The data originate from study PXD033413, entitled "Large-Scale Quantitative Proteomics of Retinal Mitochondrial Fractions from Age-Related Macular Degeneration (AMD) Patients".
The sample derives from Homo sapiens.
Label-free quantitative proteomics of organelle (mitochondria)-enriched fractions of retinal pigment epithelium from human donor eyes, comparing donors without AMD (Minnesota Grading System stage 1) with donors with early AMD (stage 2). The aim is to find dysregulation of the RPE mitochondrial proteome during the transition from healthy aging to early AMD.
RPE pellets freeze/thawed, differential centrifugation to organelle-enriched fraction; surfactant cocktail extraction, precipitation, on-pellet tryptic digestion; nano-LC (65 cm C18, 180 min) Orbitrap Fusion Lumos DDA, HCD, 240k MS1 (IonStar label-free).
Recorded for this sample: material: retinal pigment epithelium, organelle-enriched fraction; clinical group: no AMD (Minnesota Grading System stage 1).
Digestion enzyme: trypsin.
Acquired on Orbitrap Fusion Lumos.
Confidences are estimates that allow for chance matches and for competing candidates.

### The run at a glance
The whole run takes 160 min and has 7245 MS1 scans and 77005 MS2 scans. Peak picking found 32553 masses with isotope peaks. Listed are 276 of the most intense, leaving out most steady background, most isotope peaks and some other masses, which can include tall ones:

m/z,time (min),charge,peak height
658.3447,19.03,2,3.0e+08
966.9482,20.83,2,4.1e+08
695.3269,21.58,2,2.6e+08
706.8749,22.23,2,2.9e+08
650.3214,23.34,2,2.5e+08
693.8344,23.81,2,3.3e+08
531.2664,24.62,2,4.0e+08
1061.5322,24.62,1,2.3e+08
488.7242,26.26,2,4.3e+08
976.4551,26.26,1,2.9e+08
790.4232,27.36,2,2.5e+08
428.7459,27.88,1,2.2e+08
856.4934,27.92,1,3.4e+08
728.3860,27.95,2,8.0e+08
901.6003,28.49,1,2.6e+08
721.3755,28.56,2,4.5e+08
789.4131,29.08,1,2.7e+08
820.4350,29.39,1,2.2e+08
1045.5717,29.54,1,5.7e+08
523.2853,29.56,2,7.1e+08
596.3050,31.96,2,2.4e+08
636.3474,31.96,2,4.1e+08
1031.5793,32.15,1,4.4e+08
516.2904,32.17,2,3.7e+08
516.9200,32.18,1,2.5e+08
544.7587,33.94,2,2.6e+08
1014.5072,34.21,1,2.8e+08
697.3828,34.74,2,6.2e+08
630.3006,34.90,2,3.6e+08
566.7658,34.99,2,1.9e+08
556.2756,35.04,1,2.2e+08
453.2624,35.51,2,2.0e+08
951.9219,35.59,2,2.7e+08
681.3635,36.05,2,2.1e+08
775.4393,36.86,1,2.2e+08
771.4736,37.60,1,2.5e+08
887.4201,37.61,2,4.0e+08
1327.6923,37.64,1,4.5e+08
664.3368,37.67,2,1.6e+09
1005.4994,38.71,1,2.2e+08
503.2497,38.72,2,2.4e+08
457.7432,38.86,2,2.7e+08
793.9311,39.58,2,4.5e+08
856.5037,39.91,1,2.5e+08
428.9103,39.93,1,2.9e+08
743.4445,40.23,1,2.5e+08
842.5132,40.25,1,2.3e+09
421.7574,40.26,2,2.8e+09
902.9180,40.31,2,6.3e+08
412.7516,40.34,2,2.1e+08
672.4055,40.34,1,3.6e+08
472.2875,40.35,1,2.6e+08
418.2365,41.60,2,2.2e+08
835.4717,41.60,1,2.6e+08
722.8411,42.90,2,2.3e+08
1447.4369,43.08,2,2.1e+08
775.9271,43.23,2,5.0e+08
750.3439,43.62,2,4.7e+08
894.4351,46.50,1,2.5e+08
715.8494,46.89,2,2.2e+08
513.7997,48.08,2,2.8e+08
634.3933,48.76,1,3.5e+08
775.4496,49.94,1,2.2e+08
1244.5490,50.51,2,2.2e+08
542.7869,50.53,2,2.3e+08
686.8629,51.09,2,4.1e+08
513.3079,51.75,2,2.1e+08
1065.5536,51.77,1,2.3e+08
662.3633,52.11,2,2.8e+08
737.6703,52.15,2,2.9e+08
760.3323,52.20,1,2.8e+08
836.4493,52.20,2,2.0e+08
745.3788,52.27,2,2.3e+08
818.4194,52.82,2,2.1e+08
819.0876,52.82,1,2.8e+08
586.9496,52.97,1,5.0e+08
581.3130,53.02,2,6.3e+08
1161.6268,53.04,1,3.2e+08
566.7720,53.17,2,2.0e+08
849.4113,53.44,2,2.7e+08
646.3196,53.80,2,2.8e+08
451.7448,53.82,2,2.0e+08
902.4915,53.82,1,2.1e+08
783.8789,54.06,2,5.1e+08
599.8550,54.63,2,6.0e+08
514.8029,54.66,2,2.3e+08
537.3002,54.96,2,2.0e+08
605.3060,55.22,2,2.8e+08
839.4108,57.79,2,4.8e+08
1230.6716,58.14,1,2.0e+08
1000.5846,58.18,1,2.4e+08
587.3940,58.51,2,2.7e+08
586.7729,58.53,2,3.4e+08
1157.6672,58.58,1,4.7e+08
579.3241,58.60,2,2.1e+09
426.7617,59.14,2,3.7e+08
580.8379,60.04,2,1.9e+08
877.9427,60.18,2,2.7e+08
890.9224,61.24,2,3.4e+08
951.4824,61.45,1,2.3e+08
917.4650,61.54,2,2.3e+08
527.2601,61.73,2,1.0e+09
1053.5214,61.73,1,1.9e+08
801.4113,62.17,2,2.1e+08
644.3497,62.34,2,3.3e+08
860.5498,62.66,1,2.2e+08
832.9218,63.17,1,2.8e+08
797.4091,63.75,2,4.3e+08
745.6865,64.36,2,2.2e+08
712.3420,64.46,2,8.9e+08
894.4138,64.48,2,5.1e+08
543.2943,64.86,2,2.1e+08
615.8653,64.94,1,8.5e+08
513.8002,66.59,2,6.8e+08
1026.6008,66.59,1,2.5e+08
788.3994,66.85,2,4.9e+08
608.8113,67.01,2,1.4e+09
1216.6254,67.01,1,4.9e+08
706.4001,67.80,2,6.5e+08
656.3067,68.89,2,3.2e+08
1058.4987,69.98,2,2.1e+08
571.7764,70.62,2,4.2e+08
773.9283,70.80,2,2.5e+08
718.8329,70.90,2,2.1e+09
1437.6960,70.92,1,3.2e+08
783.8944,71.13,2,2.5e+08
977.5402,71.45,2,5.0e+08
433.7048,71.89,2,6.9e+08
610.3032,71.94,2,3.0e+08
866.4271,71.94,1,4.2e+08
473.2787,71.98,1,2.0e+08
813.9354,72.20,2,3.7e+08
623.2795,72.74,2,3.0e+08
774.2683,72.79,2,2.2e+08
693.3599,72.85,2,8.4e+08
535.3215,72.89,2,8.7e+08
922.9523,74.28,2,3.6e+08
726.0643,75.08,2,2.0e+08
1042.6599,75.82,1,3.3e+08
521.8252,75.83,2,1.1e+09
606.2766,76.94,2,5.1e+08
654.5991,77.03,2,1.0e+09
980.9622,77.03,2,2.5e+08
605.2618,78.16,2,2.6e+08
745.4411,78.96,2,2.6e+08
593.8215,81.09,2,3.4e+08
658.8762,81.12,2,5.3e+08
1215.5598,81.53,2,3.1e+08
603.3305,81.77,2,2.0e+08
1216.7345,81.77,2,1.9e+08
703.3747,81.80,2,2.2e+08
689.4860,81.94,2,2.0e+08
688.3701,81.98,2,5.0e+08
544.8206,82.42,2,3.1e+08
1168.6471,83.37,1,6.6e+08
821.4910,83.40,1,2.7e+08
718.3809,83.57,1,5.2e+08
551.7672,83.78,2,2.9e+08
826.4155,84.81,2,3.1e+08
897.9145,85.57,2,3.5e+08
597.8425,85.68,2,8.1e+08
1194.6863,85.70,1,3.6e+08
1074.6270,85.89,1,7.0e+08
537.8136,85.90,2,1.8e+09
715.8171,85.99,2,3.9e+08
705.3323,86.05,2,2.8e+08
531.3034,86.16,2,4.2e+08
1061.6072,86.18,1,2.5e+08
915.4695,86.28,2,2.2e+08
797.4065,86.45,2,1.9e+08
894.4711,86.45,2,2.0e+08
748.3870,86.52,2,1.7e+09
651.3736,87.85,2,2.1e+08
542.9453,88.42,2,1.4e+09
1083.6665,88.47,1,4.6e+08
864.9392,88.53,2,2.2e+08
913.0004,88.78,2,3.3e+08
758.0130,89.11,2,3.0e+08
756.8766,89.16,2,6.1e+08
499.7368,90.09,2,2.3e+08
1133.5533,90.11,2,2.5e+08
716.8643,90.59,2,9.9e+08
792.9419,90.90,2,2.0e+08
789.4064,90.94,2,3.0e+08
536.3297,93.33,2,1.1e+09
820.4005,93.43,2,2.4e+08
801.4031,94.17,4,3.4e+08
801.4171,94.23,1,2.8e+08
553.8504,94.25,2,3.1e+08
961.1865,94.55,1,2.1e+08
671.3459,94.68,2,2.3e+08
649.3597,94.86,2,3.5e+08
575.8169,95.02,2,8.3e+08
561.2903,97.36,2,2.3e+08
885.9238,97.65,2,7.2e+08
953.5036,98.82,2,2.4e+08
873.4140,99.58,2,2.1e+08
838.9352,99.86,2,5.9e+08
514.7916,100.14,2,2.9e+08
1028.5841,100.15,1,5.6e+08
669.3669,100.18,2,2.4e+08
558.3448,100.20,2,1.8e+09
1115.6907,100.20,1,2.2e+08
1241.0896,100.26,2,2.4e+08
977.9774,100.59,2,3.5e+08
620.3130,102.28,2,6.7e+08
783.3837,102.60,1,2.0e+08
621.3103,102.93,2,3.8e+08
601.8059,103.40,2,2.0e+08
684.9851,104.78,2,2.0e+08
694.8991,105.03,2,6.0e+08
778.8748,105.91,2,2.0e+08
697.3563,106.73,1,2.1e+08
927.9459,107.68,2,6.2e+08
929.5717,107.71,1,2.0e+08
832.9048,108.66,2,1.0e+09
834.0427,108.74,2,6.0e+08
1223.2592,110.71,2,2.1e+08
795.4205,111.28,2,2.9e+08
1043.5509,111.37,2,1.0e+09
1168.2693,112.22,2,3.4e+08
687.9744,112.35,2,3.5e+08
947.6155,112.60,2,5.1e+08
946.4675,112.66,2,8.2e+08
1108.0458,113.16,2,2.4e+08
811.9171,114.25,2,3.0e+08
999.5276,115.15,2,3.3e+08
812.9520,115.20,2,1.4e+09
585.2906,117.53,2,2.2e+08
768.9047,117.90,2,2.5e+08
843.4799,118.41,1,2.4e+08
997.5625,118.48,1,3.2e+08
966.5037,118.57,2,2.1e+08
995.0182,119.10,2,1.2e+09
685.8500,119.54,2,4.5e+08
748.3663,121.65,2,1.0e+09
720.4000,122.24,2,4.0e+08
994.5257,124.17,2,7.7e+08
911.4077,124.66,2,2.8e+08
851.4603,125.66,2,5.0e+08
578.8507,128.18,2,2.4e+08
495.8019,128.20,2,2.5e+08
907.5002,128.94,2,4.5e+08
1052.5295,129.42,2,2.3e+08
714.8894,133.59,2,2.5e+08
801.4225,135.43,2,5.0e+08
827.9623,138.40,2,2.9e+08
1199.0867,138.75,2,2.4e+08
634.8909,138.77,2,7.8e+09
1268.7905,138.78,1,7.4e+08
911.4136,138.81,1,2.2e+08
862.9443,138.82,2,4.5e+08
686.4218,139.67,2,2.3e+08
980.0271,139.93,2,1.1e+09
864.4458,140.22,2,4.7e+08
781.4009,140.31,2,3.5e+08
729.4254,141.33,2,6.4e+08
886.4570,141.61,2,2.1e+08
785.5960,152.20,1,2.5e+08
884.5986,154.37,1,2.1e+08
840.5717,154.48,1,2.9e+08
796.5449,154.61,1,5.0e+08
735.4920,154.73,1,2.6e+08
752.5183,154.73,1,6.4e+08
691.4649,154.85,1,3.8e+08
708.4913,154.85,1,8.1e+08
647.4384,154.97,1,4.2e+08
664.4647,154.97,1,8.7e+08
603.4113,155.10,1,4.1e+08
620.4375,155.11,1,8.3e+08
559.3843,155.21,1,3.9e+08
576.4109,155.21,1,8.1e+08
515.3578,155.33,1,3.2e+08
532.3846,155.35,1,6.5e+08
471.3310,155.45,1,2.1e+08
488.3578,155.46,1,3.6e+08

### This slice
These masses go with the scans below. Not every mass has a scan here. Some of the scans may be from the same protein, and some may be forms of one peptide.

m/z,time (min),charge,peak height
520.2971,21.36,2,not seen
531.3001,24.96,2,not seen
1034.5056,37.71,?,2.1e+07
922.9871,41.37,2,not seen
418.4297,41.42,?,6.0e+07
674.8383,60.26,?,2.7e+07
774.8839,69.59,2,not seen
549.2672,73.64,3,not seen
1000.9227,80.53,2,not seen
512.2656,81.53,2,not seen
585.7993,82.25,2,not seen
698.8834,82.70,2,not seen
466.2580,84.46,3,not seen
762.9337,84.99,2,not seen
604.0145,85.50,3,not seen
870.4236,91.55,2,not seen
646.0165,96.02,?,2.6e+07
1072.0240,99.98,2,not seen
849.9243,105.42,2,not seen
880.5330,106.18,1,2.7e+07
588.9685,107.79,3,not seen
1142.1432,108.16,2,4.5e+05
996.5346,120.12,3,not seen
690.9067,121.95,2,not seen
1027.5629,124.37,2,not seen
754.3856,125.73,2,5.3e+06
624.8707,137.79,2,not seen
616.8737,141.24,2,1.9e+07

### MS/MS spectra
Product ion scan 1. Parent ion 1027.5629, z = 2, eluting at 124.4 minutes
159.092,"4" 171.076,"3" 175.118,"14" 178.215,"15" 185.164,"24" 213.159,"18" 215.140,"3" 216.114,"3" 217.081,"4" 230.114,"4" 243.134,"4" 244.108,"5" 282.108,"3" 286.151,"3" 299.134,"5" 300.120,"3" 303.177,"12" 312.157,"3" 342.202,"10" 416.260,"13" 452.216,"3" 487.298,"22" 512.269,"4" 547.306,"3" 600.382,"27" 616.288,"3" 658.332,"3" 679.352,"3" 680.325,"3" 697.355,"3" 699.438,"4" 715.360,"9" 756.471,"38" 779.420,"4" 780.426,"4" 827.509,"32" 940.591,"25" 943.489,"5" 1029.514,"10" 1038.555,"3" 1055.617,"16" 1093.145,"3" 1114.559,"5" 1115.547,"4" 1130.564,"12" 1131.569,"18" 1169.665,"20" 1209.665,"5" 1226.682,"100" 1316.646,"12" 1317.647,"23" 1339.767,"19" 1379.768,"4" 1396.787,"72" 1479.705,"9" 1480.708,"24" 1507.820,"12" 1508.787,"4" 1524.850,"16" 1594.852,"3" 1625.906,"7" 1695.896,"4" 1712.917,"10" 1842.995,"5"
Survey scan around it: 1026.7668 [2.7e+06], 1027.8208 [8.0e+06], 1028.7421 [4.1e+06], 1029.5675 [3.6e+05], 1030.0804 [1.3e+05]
Top candidate: VIESTQGLGNDLAGVLALQR
How sure: high
Protein: Spectrin beta chain, non-erythrocytic 2 (SPTBN2, O15020)
Interpreted peaks: y12 (1226.68), y14 (1396.79), y7 (756.47), y8 (827.51), y5 (600.38), y9 (940.59), a2 (185.16), y4 (487.30), y11 (1169.67), y13 (1339.77), b2 (213.16), y15 (1524.85), y10 (1055.62), y1 (175.12), y3 (416.26), y2 (303.18), y15-NH3 (1507.82), b3 (342.20), y17 (1712.92), b7 (715.36), y16 (1625.91), y12-NH3 (1209.67), int. TQ (230.11), int. ES (217.08), y14-NH3 (1379.77), b5-H2O (512.27), int. IE (243.13), y17-NH3 (1695.90), b7-H2O (697.36), int. IE-CO (215.14), y2-NH3 (286.15)
Probable co-eluting peptide: GWDTLYWTSYTTSTITR [z=2] - b2 (244.11), y7 (779.42), y9 (1029.51), y10 (1130.56), y11 (1316.65), y12 (1479.71)

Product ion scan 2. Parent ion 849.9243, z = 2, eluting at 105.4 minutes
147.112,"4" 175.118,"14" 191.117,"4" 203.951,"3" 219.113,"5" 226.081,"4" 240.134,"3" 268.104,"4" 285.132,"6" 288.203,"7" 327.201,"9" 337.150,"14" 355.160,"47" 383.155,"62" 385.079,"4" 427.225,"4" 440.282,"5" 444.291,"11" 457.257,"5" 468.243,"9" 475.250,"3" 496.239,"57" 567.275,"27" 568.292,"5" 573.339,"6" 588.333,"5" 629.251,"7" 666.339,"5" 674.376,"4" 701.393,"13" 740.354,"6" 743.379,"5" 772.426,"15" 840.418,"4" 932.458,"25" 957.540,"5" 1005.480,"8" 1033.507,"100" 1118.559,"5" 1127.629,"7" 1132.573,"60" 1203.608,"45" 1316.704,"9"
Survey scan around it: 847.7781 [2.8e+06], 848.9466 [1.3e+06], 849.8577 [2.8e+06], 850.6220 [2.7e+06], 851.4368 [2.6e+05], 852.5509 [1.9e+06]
Top candidate: [Gln->pyro-Glu]-QDGVLAVTC[Carbamidomethyl]AQEGVIR
How sure: high
Protein: Acyl-coenzyme A thioesterase 8 (ACOT8, O14734)
Interpreted peaks: y9 (1033.51), b4 (383.16), y10 (1132.57), b5 (496.24), a4 (355.16), y11 (1203.61), b6 (567.28), y8 (932.46), y7 (772.43), y1 (175.12), y6 (701.39), y4 (444.29), y12 (1316.70), a5 (468.24), y2 (288.20), y5 (573.34), b7 (666.34)

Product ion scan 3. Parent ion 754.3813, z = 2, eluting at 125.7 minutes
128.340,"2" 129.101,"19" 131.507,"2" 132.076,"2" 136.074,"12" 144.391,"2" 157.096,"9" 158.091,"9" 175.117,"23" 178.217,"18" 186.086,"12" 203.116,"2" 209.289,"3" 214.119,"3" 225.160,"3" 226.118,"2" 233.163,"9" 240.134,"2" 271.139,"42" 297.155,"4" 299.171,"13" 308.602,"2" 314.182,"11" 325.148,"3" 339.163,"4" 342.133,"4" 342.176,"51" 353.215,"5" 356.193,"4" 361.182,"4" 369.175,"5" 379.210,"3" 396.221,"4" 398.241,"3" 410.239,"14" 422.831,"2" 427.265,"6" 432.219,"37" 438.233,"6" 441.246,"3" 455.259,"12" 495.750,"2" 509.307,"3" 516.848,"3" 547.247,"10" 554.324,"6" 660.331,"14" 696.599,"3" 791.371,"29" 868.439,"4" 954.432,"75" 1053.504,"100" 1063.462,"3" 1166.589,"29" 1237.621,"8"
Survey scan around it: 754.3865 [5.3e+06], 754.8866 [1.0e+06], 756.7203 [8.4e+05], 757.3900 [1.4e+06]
Top candidate: GVNAIVYMIDAADR
How sure: high
Protein: ADP-ribosylation factor-like protein 8B (ARL8B, Q9NVJ2)
Interpreted peaks: y9 (1053.50), y8 (954.43), b4 (342.18), b3 (271.14), y4 (432.22), y10 (1166.59), y7 (791.37), y1 (175.12), a2 (129.10), y6 (660.33), int. NAI (299.17), int. NA (186.09), b5 (455.26), immonium Y (136.07), a4 (314.18), y5 (547.25), b2 (157.10), y1-NH3 (158.09), y11 (1237.62), a5 (427.27), b6 (554.32), b5-NH3 (438.23), y3 (361.18), int. VNAI (398.24), b4-NH3 (325.15), int. VN (214.12)

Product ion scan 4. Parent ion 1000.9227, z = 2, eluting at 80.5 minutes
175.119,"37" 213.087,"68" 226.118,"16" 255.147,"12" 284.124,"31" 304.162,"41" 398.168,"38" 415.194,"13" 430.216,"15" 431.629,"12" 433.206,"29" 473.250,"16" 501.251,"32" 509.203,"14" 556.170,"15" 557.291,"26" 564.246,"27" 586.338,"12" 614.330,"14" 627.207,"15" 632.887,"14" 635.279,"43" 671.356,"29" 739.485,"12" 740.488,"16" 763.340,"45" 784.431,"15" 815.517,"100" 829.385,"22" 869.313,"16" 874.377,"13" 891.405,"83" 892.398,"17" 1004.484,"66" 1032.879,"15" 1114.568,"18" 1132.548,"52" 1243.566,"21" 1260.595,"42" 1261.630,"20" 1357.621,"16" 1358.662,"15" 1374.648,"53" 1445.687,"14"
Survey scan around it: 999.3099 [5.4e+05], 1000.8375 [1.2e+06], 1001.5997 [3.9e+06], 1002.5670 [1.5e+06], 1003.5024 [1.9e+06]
Top candidate: C[Pyro-carbamidomethyl]EAPDANQQLQQAMEER
How sure: medium
Protein: Golgin subfamily A member 2 (GOLGA2, Q08379), if the peptide is right
Interpreted peaks: y7 (891.41), int. PD (213.09), y8 (1004.48), y11 (1374.65), y9 (1132.55), y6 (763.34), y5 (635.28), y10 (1260.60), y2 (304.16), int. PDAN (398.17), y1 (175.12), int. APD (284.12), y3 (433.21), y4 (564.25), y14++ (829.39), y10-NH3 (1243.57), b8 (869.31), y11-NH3 (1357.62), b6 (627.21), b5 (556.17), y12 (1445.69), y3-H2O (415.19), y7-NH3 (874.38)

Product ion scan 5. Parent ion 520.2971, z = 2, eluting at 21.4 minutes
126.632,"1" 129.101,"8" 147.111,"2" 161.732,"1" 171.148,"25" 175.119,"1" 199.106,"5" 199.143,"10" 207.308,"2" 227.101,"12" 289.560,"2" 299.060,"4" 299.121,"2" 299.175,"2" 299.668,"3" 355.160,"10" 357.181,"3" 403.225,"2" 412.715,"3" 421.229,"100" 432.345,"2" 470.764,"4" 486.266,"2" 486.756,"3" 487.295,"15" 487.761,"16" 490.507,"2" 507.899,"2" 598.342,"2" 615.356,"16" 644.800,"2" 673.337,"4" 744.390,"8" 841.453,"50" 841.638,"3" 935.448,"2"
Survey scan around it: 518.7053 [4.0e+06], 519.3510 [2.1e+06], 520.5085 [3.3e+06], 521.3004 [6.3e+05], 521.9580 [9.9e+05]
Top candidate: VVPEQPSRK
How sure: high
Protein: Trans-Golgi network integral membrane protein 2 (TGOLN2, O43493)
Interpreted peaks: y7++ (421.23), y7 (841.45), a2 (171.15), y5 (615.36), y4 (487.30), int. PE (227.10), int. PEQ (355.16), b2 (199.14), y6 (744.39), y1-H2O (129.10), int. PE-CO (199.11), y8++ (470.76), y5-NH3++ (299.67), y7-NH3++ (412.72), y1 (147.11), y5-NH3 (598.34), y5-H2O++ (299.18)

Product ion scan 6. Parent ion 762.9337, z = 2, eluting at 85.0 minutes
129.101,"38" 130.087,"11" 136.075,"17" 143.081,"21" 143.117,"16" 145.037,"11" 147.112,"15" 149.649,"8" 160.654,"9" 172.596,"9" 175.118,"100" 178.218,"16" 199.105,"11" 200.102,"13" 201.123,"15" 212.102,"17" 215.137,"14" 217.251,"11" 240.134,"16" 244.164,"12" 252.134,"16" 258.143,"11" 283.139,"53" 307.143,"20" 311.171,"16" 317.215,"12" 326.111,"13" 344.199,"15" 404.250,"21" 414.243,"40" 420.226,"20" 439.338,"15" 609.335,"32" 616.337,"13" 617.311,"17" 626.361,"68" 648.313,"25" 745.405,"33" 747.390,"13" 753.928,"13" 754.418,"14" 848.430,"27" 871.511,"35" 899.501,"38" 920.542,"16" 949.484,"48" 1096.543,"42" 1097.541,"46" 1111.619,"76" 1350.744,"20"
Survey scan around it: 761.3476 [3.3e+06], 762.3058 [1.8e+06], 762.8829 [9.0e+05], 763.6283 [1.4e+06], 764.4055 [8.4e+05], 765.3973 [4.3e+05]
Top candidate: GISRPFQIPPGSLR
How sure: medium
Protein: Inositol polyphosphate 5-phosphatase K (INPP5K, Q9BT40), if the peptide is right
Interpreted peaks: y1 (175.12), y10 (1111.62), y6 (626.36), b4 (414.24), b8 (899.50), a8 (871.51), y6-NH3 (609.34), b13 (1350.74), b3-H2O (240.13), a2 (143.12), int. PPG (252.13), p-NH3++ (754.42), p-H2O++ (753.93), b3 (258.14)

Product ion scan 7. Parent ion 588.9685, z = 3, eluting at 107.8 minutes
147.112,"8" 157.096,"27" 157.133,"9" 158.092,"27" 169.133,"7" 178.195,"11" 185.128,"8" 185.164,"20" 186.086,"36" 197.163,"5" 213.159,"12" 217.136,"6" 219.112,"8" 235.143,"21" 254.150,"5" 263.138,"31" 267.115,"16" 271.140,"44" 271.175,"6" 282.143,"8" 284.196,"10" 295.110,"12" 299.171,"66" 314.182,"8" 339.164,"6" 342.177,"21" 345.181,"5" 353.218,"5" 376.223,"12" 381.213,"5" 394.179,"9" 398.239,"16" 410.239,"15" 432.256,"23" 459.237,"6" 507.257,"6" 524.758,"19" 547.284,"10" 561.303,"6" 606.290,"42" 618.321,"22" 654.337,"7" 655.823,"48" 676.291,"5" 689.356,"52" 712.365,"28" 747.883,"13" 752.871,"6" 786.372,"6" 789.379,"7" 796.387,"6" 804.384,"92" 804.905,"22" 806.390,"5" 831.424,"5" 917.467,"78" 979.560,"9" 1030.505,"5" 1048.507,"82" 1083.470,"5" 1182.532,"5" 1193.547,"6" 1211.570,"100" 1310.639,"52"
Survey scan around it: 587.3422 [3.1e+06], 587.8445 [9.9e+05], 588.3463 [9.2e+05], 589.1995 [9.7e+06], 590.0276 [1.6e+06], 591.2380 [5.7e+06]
Relative to scan 3, the neutral mass is about 257.14 Da heavier. Recurring here: scan 3's b2, b3 and b4. Moved by the same mass: that scan's y1 to 432.26 (y3 here), y3 to 618.32 (y5 here), y4 to 689.36 (y6 here), y5 to 804.38 (y7 here), y6 to 917.47 (y8 here).
Top candidate: GVNAIVYMIDAADREK
How sure: high
Protein: ADP-ribosylation factor-like protein 8B (ARL8B, Q9NVJ2)
Interpreted peaks: y10 (1211.57), y7 (804.38), y9 (1048.51), y8 (917.47), int. NAI (299.17), y6 (689.36), y11 (1310.64), y11++ (655.82), b3 (271.14), y10++ (606.29), int. NA (186.09), int. VY (263.14), y12++ (712.37), int. NA-CO (158.09), b2 (157.10), y3 (432.26), y5 (618.32), y14++ (804.91), b4 (342.18), int. VY-CO (235.14), int. IV-CO (185.16), y9++ (524.76), int. YM-CO (267.12), int. VNAI (398.24), y13++ (747.88), int. IV (213.16), int. YM (295.11), int. IVY (376.22), y4 (547.28), int. AIV (284.20), y7-NH3++ (394.18), int. AI-CO (157.13), y1 (147.11), a4 (314.18), int. AI (185.13), y14-NH3++ (796.39), y7-H2O (786.37), y8++ (459.24), y9-H2O (1030.51), y6++ (345.18)

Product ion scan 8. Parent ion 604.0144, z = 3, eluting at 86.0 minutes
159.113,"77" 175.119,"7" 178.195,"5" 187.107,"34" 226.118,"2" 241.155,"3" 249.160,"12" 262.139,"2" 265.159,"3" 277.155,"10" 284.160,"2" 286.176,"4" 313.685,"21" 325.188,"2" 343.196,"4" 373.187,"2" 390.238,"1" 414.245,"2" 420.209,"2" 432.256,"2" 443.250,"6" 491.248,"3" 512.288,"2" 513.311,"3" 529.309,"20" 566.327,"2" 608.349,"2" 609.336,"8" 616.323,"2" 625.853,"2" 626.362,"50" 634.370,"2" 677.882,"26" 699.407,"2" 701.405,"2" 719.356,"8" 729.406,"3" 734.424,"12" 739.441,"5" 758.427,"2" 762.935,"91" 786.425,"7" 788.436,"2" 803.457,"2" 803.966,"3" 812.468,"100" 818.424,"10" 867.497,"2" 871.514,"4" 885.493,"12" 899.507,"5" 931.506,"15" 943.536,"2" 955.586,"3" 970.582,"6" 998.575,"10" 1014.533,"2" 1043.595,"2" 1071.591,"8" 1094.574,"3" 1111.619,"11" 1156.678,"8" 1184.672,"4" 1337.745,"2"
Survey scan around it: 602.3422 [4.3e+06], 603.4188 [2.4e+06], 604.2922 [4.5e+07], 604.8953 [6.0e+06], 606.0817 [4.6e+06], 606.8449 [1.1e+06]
Top candidate: SVVGISRPFQIPPGSLR
How sure: high
Protein: Inositol polyphosphate 5-phosphatase K (INPP5K, Q9BT40)
Interpreted peaks: y15++ (812.47), y14++ (762.94), a2 (159.11), y6 (626.36), b2 (187.11), y12++ (677.88), y6++ (313.69), y5 (529.31), y13++ (734.42), y10 (1111.62), b10 (1071.59), a11 (1156.68), y6-NH3 (609.34), y1 (175.12), y7 (739.44), b4 (343.20), b11 (1184.67), b3 (286.18), y5++ (265.16), y4-H2O (414.25), y8 (867.50), b4-H2O (325.19), a10 (1043.60), int. PFQ (373.19), y6-H2O (608.35), y15-H2O++ (803.46), y4 (432.26), y11++ (634.37), y11-NH3++ (625.85), b9 (943.54), b7 (699.41)

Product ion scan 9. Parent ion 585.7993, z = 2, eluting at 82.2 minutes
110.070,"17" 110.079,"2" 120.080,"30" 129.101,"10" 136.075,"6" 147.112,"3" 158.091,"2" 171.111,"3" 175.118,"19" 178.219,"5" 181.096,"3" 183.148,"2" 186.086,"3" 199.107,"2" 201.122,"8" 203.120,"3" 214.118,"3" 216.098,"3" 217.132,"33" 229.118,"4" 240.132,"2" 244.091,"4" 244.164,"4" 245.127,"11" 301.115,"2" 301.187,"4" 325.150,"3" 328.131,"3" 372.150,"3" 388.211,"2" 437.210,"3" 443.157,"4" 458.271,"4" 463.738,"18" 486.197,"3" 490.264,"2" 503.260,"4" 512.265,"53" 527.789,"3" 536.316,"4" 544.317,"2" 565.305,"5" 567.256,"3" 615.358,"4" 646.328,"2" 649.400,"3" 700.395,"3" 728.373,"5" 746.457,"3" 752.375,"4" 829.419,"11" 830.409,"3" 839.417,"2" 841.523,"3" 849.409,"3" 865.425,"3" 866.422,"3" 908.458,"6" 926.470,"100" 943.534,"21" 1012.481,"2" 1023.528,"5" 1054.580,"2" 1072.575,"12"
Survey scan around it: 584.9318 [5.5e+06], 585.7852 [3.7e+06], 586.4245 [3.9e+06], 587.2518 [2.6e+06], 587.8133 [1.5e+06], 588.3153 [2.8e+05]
Top candidate: FPPTYKFDR
How sure: high
Protein: Inositol polyphosphate 5-phosphatase K (INPP5K, Q9BT40)
Interpreted peaks: y7 (926.47), y8++ (512.27), a2 (217.13), immonium F (120.08), y1 (175.12), y7++ (463.74), y6 (829.42), b2 (245.13), immonium Y (136.08), y7-H2O (908.46), y5 (728.37), y8 (1023.53), y4 (565.31), y8-H2O++ (503.26), int. PT-CO (171.11), y3 (437.21), int. PT-H2O (181.10), int. PTYK (490.26), int. PT (199.11), y1-NH3 (158.09)

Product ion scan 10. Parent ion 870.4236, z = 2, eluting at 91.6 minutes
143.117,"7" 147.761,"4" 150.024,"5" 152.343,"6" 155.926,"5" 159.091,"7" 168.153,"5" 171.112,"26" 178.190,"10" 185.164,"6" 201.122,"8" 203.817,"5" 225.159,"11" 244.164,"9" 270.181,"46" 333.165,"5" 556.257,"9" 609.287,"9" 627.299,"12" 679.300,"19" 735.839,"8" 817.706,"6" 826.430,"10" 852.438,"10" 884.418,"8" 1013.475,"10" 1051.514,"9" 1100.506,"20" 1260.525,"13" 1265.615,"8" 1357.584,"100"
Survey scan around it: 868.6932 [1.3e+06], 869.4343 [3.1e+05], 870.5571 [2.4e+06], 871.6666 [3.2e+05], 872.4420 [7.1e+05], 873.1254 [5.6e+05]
Top candidate: VAVLPC[Carbamidomethyl]SESTTC[Carbamidomethyl]LFR
How sure: high
Protein: Protein KIBRA (WWC1, Q8IX03)
Interpreted peaks: y11 (1357.58), b3 (270.18), b2 (171.11), y9 (1100.51), y11++ (679.30), y10 (1260.53), y8 (1013.48), y12++ (735.84), y7 (884.42), a2 (143.12)

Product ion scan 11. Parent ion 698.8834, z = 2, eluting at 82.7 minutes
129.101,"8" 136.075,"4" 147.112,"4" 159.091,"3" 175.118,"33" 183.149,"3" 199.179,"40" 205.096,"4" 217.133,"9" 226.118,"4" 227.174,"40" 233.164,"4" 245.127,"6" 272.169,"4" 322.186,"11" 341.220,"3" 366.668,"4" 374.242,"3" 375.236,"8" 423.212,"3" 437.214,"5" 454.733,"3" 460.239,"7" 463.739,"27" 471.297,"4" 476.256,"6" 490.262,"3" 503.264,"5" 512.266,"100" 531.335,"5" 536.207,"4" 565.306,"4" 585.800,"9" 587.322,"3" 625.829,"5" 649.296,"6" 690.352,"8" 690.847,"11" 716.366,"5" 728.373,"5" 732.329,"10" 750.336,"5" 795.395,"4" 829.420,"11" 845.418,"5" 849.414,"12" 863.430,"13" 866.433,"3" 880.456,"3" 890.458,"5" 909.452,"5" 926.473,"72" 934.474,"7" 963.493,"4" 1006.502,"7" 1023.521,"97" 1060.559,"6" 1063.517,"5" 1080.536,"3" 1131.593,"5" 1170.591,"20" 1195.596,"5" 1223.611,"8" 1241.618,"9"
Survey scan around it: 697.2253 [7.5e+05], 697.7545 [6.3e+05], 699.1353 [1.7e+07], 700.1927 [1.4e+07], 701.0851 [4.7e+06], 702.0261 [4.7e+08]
Against scan 9, the neutral mass is about 226.17 Da heavier. Recurring here: scan 9's y3, y4, y5, y6, y7, y7++, y8 and y8++. Moved by the same mass: that scan's b2 to 471.30 (b4 here).
Top candidate: LLFPPTYKFDR
How sure: high
Protein: Inositol polyphosphate 5-phosphatase K (INPP5K, Q9BT40)
Interpreted peaks: y8++ (512.27), y8 (1023.52), y7 (926.47), a2 (199.18), b2 (227.17), y1 (175.12), y7++ (463.74), y9 (1170.59), y6 (829.42), int. FP-CO (217.13), y9++ (585.80), y8-NH3 (1006.50), int. FP (245.13), y5 (728.37), y8-H2O++ (503.26), y3 (437.21), y7-NH3 (909.45), b4 (471.30), y4 (565.31), immonium Y (136.08), b3 (374.24), y7-H2O++ (454.73), int. PTYK (490.26)
Probable co-eluting peptide: FGLEAFSDSLRR [z=2] - b2 (205.10), y4 (531.34), y7 (880.46), y9 (1080.54), b11 (1223.61)

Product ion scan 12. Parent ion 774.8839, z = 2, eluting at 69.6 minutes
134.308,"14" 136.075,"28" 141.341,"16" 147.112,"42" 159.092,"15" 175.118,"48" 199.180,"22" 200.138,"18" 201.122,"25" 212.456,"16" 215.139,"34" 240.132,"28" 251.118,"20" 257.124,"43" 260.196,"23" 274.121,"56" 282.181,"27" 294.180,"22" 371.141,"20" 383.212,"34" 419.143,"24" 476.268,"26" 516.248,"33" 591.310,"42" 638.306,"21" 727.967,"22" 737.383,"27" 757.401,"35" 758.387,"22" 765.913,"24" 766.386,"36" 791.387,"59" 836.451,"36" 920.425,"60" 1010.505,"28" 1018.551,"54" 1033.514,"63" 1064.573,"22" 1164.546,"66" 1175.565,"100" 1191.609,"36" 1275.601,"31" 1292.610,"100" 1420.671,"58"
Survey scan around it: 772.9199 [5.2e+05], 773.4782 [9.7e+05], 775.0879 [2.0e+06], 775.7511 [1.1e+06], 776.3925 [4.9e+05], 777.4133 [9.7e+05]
Top candidate: KQQMLEWEMAVR
How sure: high
Protein: Spectrin beta chain, non-erythrocytic 2 (SPTBN2, O15020)
Interpreted peaks: y10 (1292.61), y9 (1164.55), y8 (1033.51), y7 (920.43), y6 (791.39), y11 (1420.67), y1 (175.12), int. QQ (257.12), p-NH3++ (766.39), b10 (1275.60), b2-NH3 (240.13), y4 (476.27), b6 (758.39), b10++ (638.31), immonium W (159.09)

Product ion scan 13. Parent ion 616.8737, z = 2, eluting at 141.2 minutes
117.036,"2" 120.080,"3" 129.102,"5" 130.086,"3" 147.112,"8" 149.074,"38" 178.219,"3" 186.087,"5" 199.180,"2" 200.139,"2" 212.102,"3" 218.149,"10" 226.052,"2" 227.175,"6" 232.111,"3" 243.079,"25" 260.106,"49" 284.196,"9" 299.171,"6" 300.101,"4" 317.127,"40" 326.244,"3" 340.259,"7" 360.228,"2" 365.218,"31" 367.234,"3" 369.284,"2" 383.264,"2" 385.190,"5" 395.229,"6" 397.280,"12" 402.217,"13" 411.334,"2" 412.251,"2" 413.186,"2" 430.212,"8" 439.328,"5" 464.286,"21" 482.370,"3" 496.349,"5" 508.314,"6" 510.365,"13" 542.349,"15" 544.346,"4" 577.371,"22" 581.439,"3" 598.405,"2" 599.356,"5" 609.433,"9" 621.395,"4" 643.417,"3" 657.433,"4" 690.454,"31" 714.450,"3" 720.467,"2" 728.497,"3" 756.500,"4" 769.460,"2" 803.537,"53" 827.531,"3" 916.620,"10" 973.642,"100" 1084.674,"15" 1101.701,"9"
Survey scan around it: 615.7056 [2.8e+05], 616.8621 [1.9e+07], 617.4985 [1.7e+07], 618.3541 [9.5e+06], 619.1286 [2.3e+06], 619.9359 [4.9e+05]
Top candidate: MQGILLLVFAK
How sure: high
Protein: Inositol polyphosphate 5-phosphatase K (INPP5K, Q9BT40)
Interpreted peaks: y9 (973.64), y7 (803.54), b2 (260.11), b3 (317.13), y3 (365.22), y6 (690.45), b2-NH3 (243.08), y5 (577.37), y4 (464.29), y10-NH3 (1084.67), a4 (402.22), int. GILL (397.28), y8 (916.62), y2 (218.15), y10 (1101.70), int. GIL (284.20), b4 (430.21), y1 (147.11), int. ILL (340.26), int. IL (227.18), int. QGI (299.17), int. LLLV (439.33), y1-H2O (129.10), int. QG (186.09), b3-NH3 (300.10), immonium F (120.08), y1-NH3 (130.09), a2 (232.11), int. LLV (326.24), int. LVF (360.23), b4-NH3 (413.19), int. IL-CO (199.18), b7 (769.46), y2-H2O (200.14)

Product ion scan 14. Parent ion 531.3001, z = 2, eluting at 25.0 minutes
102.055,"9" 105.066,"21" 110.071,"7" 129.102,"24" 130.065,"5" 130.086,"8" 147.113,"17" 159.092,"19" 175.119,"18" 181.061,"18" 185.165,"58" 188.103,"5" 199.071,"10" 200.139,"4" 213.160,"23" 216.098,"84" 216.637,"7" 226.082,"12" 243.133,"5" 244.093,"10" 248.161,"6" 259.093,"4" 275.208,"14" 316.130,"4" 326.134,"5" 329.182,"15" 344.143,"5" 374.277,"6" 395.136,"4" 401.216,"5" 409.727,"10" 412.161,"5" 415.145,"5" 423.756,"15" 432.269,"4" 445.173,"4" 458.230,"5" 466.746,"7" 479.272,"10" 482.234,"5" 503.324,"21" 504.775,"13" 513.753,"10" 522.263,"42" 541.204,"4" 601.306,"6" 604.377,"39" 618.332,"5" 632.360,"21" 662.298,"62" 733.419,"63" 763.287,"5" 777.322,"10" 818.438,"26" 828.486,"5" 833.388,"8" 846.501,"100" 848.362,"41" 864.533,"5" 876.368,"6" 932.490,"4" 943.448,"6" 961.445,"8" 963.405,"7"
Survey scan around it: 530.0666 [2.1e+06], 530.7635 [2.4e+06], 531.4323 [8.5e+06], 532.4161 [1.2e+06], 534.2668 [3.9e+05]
Top candidate: SQLETSLKR
How sure: high
Protein: Aflatoxin B1 aldehyde reductase member 2 (AKR7A2, O43488) (or a close relative)
Interpreted peaks: y7 (846.50), b2 (216.10), y6 (733.42), y5 (604.38), y1 (175.12), y7++ (423.76), b3 (329.18), b2-NH3 (199.07), y8-NH3++ (479.27), immonium E (102.06), y7-H2O (828.49), a2 (188.10)

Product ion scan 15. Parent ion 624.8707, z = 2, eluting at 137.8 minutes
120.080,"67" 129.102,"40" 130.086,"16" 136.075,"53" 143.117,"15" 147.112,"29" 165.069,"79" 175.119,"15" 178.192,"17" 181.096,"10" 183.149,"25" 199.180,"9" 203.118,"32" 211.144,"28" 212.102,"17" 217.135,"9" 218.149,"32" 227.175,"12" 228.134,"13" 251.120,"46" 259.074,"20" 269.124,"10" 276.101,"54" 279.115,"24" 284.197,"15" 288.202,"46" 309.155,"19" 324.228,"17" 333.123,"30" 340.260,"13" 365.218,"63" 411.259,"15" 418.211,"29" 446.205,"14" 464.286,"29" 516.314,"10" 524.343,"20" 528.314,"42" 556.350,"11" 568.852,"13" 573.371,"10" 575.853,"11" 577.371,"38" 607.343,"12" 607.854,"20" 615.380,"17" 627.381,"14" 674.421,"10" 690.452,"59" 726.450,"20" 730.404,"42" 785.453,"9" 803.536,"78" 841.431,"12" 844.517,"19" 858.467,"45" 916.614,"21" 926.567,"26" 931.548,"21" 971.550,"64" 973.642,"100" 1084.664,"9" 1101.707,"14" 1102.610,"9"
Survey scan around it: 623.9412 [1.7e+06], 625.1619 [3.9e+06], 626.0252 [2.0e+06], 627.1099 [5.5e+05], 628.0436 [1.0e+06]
Compared with scan 13, this peptide measures about 15.99 Da heavier. Recurring here: scan 13's y3, y4, y5, y6, y7, y8, y9 and y10. Shifted by that mass: that scan's b2 to 276.10, b3 to 333.12, b4 to 446.21, b7 to 785.45.
Top candidate: M[Oxidation]QGILLLVFAK
How sure: high
Protein: Inositol polyphosphate 5-phosphatase K (INPP5K, Q9BT40)
Interpreted peaks: y9 (973.64), y7 (803.54), immonium F (120.08), y3 (365.22), y6 (690.45), b2 (276.10), y1-H2O (129.10), y5 (577.37), y2 (218.15), b3 (333.12), y1 (147.11), a4 (418.21), y4 (464.29), y8 (916.61), b2-NH3 (259.07), b2-CH4SO (212.10), y1-NH3 (130.09), int. GIL (284.20), b4 (446.21), y10 (1101.71), int. ILL (340.26), b3-CH4SO (269.12), b7 (785.45), y10-NH3 (1084.66)
Probable co-eluting peptide: FMLQDVIDLR [z=2] - y1 (175.12), b2 (279.12), y2 (288.20), y4 (516.31), y5 (615.38), y6 (730.40), y7 (858.47), y8 (971.55)

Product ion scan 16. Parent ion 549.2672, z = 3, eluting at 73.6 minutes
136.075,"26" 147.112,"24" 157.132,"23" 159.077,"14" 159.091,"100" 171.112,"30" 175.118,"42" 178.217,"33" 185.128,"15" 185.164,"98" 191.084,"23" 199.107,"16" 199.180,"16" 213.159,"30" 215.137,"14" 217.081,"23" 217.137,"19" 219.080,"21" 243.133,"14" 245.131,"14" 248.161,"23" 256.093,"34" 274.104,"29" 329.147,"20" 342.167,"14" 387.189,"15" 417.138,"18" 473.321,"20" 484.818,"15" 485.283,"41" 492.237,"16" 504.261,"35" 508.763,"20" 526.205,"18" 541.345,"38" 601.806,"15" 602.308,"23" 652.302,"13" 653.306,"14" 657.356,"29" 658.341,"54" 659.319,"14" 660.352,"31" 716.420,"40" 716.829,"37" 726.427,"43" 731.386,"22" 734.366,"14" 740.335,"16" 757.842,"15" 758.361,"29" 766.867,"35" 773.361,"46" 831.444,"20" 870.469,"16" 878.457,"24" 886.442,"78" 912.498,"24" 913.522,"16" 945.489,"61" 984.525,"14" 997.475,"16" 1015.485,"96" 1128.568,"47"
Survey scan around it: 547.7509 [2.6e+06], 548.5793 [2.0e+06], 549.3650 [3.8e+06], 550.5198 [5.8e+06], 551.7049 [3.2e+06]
Top candidate: IGTDMLELDC[Carbamidomethyl]HITK
How sure: high
Protein: Lysophospholipase D GDPD1 (GDPD1, Q8N9F7)
Interpreted peaks: y8 (1015.49), y7 (886.44), y5 (658.34), y9 (1128.57), y6 (773.36), y13++ (766.87), int. GTD-H2O (256.09), b2 (171.11), int. GTD (274.10), y1 (147.11), y2 (248.16), int. LDC[Carbamidomethyl]H (526.21), y8-H2O (997.48), b4 (387.19), y13-H2O++ (757.84)

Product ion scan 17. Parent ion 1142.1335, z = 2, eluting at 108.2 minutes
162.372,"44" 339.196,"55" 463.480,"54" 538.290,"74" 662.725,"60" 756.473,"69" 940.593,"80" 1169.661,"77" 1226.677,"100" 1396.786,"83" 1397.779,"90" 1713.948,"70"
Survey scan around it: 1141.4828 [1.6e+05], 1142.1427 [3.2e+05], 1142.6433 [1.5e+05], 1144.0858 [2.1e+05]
Relative to scan 1, the neutral mass is about 229.14 Da heavier. The peaks in common include scan 1's y7, y9, y11, y12 and y14.
Top candidate: TKVIESTQGLGNDLAGVLALQR
How sure: low
Protein: Spectrin beta chain, non-erythrocytic 2 (SPTBN2, O15020), if the peptide is right
Interpreted peaks: y12 (1226.68), y14 isotope (1397.78), y14 (1396.79), y9 (940.59), y11 (1169.66), y7 (756.47)

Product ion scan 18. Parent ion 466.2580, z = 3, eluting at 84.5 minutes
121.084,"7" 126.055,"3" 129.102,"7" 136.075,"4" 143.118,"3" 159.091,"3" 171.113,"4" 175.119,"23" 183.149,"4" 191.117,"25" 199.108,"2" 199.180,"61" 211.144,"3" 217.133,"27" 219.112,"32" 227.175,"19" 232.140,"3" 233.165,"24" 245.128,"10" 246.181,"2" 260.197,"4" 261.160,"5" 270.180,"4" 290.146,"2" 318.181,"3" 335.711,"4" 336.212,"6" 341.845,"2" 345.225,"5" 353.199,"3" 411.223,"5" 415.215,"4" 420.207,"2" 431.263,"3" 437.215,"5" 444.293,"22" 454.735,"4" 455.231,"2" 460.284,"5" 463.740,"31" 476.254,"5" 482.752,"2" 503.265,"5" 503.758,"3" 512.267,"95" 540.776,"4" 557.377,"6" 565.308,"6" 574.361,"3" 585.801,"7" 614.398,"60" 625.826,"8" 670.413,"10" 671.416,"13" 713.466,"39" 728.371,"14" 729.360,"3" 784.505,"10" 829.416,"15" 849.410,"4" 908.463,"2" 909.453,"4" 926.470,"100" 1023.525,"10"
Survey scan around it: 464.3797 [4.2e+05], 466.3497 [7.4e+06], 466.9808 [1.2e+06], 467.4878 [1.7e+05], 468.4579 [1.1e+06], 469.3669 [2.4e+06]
Same neutral mass as scan 11, in a different charge state, but 2 min later. Shared peaks include that scan's y4, y5, y6, y7, y7++, y8, y8++ and y9++.
Top candidate: LLFPPTYKFDR
How sure: high
Protein: Inositol polyphosphate 5-phosphatase K (INPP5K, Q9BT40)
Interpreted peaks: y7 (926.47), y8++ (512.27), a2 (199.18), y3++ (219.11), y7++ (463.74), int. FP-CO (217.13), int. LF-CO (233.17), y1 (175.12), b2 (227.18), y6 (829.42), y5 (728.37), y8 (1023.53), int. FP (245.13), y9++ (585.80), y4 (565.31), y8-H2O++ (503.27), y3 (437.22), int. LF (261.16), immonium Y (136.08), y7-NH3 (909.45), int. PT-CO (171.11), y6++ (415.22), y7-H2O++ (454.74), y8-NH3++ (503.76), y7-NH3++ (455.23), int. PT (199.11), y8+++ (341.85), y7-H2O (908.46), y2 (290.15)

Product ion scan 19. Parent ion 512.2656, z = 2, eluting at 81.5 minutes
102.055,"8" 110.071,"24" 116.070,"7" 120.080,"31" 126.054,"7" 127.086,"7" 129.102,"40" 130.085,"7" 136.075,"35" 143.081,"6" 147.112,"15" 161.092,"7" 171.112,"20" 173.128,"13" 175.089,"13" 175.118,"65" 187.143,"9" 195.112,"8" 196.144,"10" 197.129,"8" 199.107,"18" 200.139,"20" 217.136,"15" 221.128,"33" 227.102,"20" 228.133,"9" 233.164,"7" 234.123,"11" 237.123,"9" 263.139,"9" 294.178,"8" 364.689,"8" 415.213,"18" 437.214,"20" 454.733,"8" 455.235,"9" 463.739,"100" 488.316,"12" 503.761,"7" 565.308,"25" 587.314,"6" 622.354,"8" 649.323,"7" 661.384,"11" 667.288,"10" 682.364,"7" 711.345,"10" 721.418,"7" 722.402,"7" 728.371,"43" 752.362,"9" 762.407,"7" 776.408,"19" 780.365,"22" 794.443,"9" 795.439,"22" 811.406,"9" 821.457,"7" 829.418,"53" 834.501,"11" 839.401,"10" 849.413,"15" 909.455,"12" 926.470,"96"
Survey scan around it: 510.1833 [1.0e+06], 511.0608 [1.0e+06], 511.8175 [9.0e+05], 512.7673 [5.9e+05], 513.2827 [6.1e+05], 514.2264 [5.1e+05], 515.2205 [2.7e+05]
Relative to scan 9, the neutral mass is about 147.07 Da lighter. The peaks in common include that scan's y1, y3, y4, y5, y6, y7 and y7++.
Top candidate: PPTYKFDR
How sure: high
Protein: Inositol polyphosphate 5-phosphatase K (INPP5K, Q9BT40)
Interpreted peaks: y7++ (463.74), y7 (926.47), y1 (175.12), y6 (829.42), y5 (728.37), immonium Y (136.08), immonium F (120.08), y4 (565.31), y3 (437.21), int. PT-CO (171.11), int. PT (199.11), y6++ (415.21), b7 (849.41), y5-NH3 (711.35), y6-H2O (811.41), y7-H2O++ isotope (455.24), int. PTYKFD (752.36), b2 (195.11), y5++ (364.69), y7-H2O++ (454.73), b5 (587.31)

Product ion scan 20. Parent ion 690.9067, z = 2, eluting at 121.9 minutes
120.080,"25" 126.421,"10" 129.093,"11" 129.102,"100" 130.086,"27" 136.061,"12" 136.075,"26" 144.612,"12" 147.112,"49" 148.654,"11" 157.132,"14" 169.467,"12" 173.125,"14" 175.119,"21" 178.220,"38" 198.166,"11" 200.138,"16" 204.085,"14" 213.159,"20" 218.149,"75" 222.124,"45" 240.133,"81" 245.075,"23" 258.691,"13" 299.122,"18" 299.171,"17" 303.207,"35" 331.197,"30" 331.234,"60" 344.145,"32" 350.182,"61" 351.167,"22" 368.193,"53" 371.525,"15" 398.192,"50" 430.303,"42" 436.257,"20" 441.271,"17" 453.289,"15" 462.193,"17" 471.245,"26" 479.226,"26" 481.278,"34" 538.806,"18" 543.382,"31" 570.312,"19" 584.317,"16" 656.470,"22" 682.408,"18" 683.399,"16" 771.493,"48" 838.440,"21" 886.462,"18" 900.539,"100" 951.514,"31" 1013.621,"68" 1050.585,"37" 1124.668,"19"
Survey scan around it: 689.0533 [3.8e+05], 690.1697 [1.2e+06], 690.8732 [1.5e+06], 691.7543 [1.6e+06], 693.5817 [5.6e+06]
Top candidate: [Gln->pyro-Glu]-QKQLEDILVLAK
How sure: high
Protein: Microtubule-actin cross-linking factor 1, isoforms 1/2/3/4/5 (MACF1, Q9UPN3)
Interpreted peaks: y1-H2O (129.10), y8 (900.54), b2 (240.13), y2 (218.15), y9 (1013.62), b3-H2O (350.18), y3 (331.23), b3 (368.19), y1 (147.11), y7 (771.49), b2-H2O (222.12), y4 (430.30), b9 (1050.59), b4 (481.28), y5 (543.38), b8 (951.51), y1-NH3 (130.09), int. LEDI (471.25), int. ED (245.08), b3-NH3 (351.17), y6 (656.47), b7 (838.44), int. LV (213.16), y10-NH3 (1124.67), int. DILV (441.27), y2-H2O (200.14)

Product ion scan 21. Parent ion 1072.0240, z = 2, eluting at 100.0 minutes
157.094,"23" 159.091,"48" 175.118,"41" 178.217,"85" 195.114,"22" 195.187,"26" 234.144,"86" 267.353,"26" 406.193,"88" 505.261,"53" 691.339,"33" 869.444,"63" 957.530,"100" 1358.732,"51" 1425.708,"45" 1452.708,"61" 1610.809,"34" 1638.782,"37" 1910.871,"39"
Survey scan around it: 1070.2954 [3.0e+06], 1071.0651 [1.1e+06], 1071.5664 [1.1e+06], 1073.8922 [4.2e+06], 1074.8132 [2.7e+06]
Top candidate: VGLRDVNDYVSYAWVGDSK
How sure: fairly high
Protein: Inositol polyphosphate 5-phosphatase K (INPP5K, Q9BT40)
Interpreted peaks: y4 (406.19), y2 (234.14), b8 (869.44), b13 (1452.71), y5 (505.26), immonium W (159.09), b14 (1638.78), y6 (691.34)

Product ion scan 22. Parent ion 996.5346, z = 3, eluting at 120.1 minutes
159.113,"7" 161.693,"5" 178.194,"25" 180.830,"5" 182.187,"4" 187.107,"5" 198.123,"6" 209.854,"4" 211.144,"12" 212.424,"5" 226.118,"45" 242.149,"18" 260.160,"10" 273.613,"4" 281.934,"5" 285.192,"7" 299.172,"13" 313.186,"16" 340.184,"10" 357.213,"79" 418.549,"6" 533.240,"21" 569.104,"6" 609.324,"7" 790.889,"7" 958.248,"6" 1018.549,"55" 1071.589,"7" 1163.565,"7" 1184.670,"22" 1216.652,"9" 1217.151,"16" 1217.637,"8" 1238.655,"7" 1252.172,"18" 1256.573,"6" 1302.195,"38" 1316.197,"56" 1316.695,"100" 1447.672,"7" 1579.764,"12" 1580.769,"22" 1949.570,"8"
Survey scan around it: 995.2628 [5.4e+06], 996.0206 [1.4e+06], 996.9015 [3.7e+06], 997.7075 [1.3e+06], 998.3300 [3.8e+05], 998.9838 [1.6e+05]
Against scan 8, this peptide measures about 1177.56 Da heavier. Recurring here: scan 8's b2, b10 and b11.
Top candidate: SVVGISRPFQIPPGSLREDPLGEAQPQI
How sure: fairly high
Protein: Inositol polyphosphate 5-phosphatase K (INPP5K, Q9BT40)
Interpreted peaks: b25++ isotope (1316.70), y3 (357.21), b25++ (1316.20), b19++ (1018.55), b11 (1184.67), b24++ (1252.17), y2-H2O (242.15), b23++ isotope (1217.15), y3-NH3 (340.18), y2 (260.16), b23++ (1216.65), a2 (159.11), b10 (1071.59), b2 (187.11)

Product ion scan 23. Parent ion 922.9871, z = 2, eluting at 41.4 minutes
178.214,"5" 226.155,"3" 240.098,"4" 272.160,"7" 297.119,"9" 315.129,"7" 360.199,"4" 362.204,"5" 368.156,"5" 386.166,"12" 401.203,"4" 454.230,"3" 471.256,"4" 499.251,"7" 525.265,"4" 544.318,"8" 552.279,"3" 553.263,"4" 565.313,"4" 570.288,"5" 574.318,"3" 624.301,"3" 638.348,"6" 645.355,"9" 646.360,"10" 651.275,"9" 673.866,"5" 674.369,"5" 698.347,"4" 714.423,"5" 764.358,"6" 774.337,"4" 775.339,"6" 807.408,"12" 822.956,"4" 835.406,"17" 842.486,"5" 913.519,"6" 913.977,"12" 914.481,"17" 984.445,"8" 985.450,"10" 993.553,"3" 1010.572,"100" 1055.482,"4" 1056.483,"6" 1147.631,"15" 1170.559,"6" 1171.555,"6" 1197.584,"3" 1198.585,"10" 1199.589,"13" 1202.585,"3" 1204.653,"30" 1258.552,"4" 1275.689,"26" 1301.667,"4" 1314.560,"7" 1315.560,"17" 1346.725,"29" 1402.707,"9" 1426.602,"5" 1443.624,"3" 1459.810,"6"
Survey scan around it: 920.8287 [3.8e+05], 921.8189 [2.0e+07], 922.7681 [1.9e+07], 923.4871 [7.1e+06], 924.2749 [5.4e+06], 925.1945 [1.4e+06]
Top candidate: EANALAAGHPAQAVAINAR
How sure: high
Protein: Spectrin beta chain, non-erythrocytic 2 (SPTBN2, O15020)
Interpreted peaks: y10 (1010.57), y12 (1204.65), y14 (1346.73), y13 (1275.69), p-NH3++ (914.48), b9 (835.41), y11 (1147.63), b4 (386.17), a9 (807.41), p-H2O++ (913.98), b3-H2O (297.12), y5 (544.32), b3 (315.13), b5 (499.25), y13++ (638.35), y15 (1459.81), y9 (913.52), b6 (570.29), y7 (714.42), y8 (842.49), y14++ isotope (674.37), y14++ (673.87), b4-H2O (368.16), b6-NH3 (553.26), b14 (1301.67), a5 (471.26), y3 (360.20), b8 (698.35), y17++ (822.96), y10-NH3 (993.55), b6-H2O (552.28), y11++ (574.32), b13 (1202.59), b7-NH3 (624.30)

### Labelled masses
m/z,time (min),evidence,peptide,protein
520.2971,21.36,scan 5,VVPEQPSRK,TGOLN2
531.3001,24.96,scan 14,SQLETSLKR,AKR7A2 (or a close relative)
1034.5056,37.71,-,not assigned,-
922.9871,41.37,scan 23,EANALAAGHPAQAVAINAR,SPTBN2
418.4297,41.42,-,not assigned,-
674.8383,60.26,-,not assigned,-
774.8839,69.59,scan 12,KQQMLEWEMAVR,SPTBN2
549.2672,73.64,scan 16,IGTDMLELDC[Carbamidomethyl]HITK,GDPD1
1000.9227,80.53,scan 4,C[Pyro-carbamidomethyl]EAPDANQQLQQAMEER (uncertain),"GOLGA2, if the peptide is right"
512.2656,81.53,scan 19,PPTYKFDR,INPP5K
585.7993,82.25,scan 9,FPPTYKFDR,INPP5K
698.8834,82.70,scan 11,LLFPPTYKFDR,INPP5K
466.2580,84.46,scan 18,LLFPPTYKFDR,INPP5K
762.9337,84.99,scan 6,GISRPFQIPPGSLR (uncertain),"INPP5K, if the peptide is right"
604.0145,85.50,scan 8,SVVGISRPFQIPPGSLR,INPP5K
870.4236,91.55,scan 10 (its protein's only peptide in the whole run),VAVLPC[Carbamidomethyl]SESTTC[Carbamidomethyl]LFR,WWC1 (rests on one peptide)
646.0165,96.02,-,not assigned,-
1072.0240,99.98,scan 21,VGLRDVNDYVSYAWVGDSK,INPP5K
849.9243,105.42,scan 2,[Gln->pyro-Glu]-QDGVLAVTC[Carbamidomethyl]AQEGVIR,ACOT8
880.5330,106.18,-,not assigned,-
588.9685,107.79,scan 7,GVNAIVYMIDAADREK,ARL8B
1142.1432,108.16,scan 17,TKVIESTQGLGNDLAGVLALQR (uncertain),"SPTBN2, if the peptide is right"
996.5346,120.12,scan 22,SVVGISRPFQIPPGSLREDPLGEAQPQI,INPP5K
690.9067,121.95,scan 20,[Gln->pyro-Glu]-QKQLEDILVLAK,MACF1
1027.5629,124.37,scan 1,VIESTQGLGNDLAGVLALQR,SPTBN2
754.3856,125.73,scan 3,GVNAIVYMIDAADR,ARL8B
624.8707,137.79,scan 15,M[Oxidation]QGILLLVFAK,INPP5K
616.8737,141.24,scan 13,MQGILLLVFAK,INPP5K

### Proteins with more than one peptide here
- Scans 1, 12 and 23: 3 peptides of Spectrin beta chain, non-erythrocytic 2 (SPTBN2, O15020). These scans cover residues 980-999, 1021-1039 and 1424-1435 of its 2390 residues. Scan 17 may belong here too.
- Scans 3 and 7: 2 peptides of ADP-ribosylation factor-like protein 8B (ARL8B, Q9NVJ2). These scans cover residues 88-103 of its 186 residues.
- Scans 8, 9, 11, 13, 15, 18, 19, 21 and 22: 7 peptides of Inositol polyphosphate 5-phosphatase K (INPP5K, Q9BT40). These scans cover residues 93-103, 241-251, 368-386 and 421-448 of its 448 residues. Scan 6 may belong here too.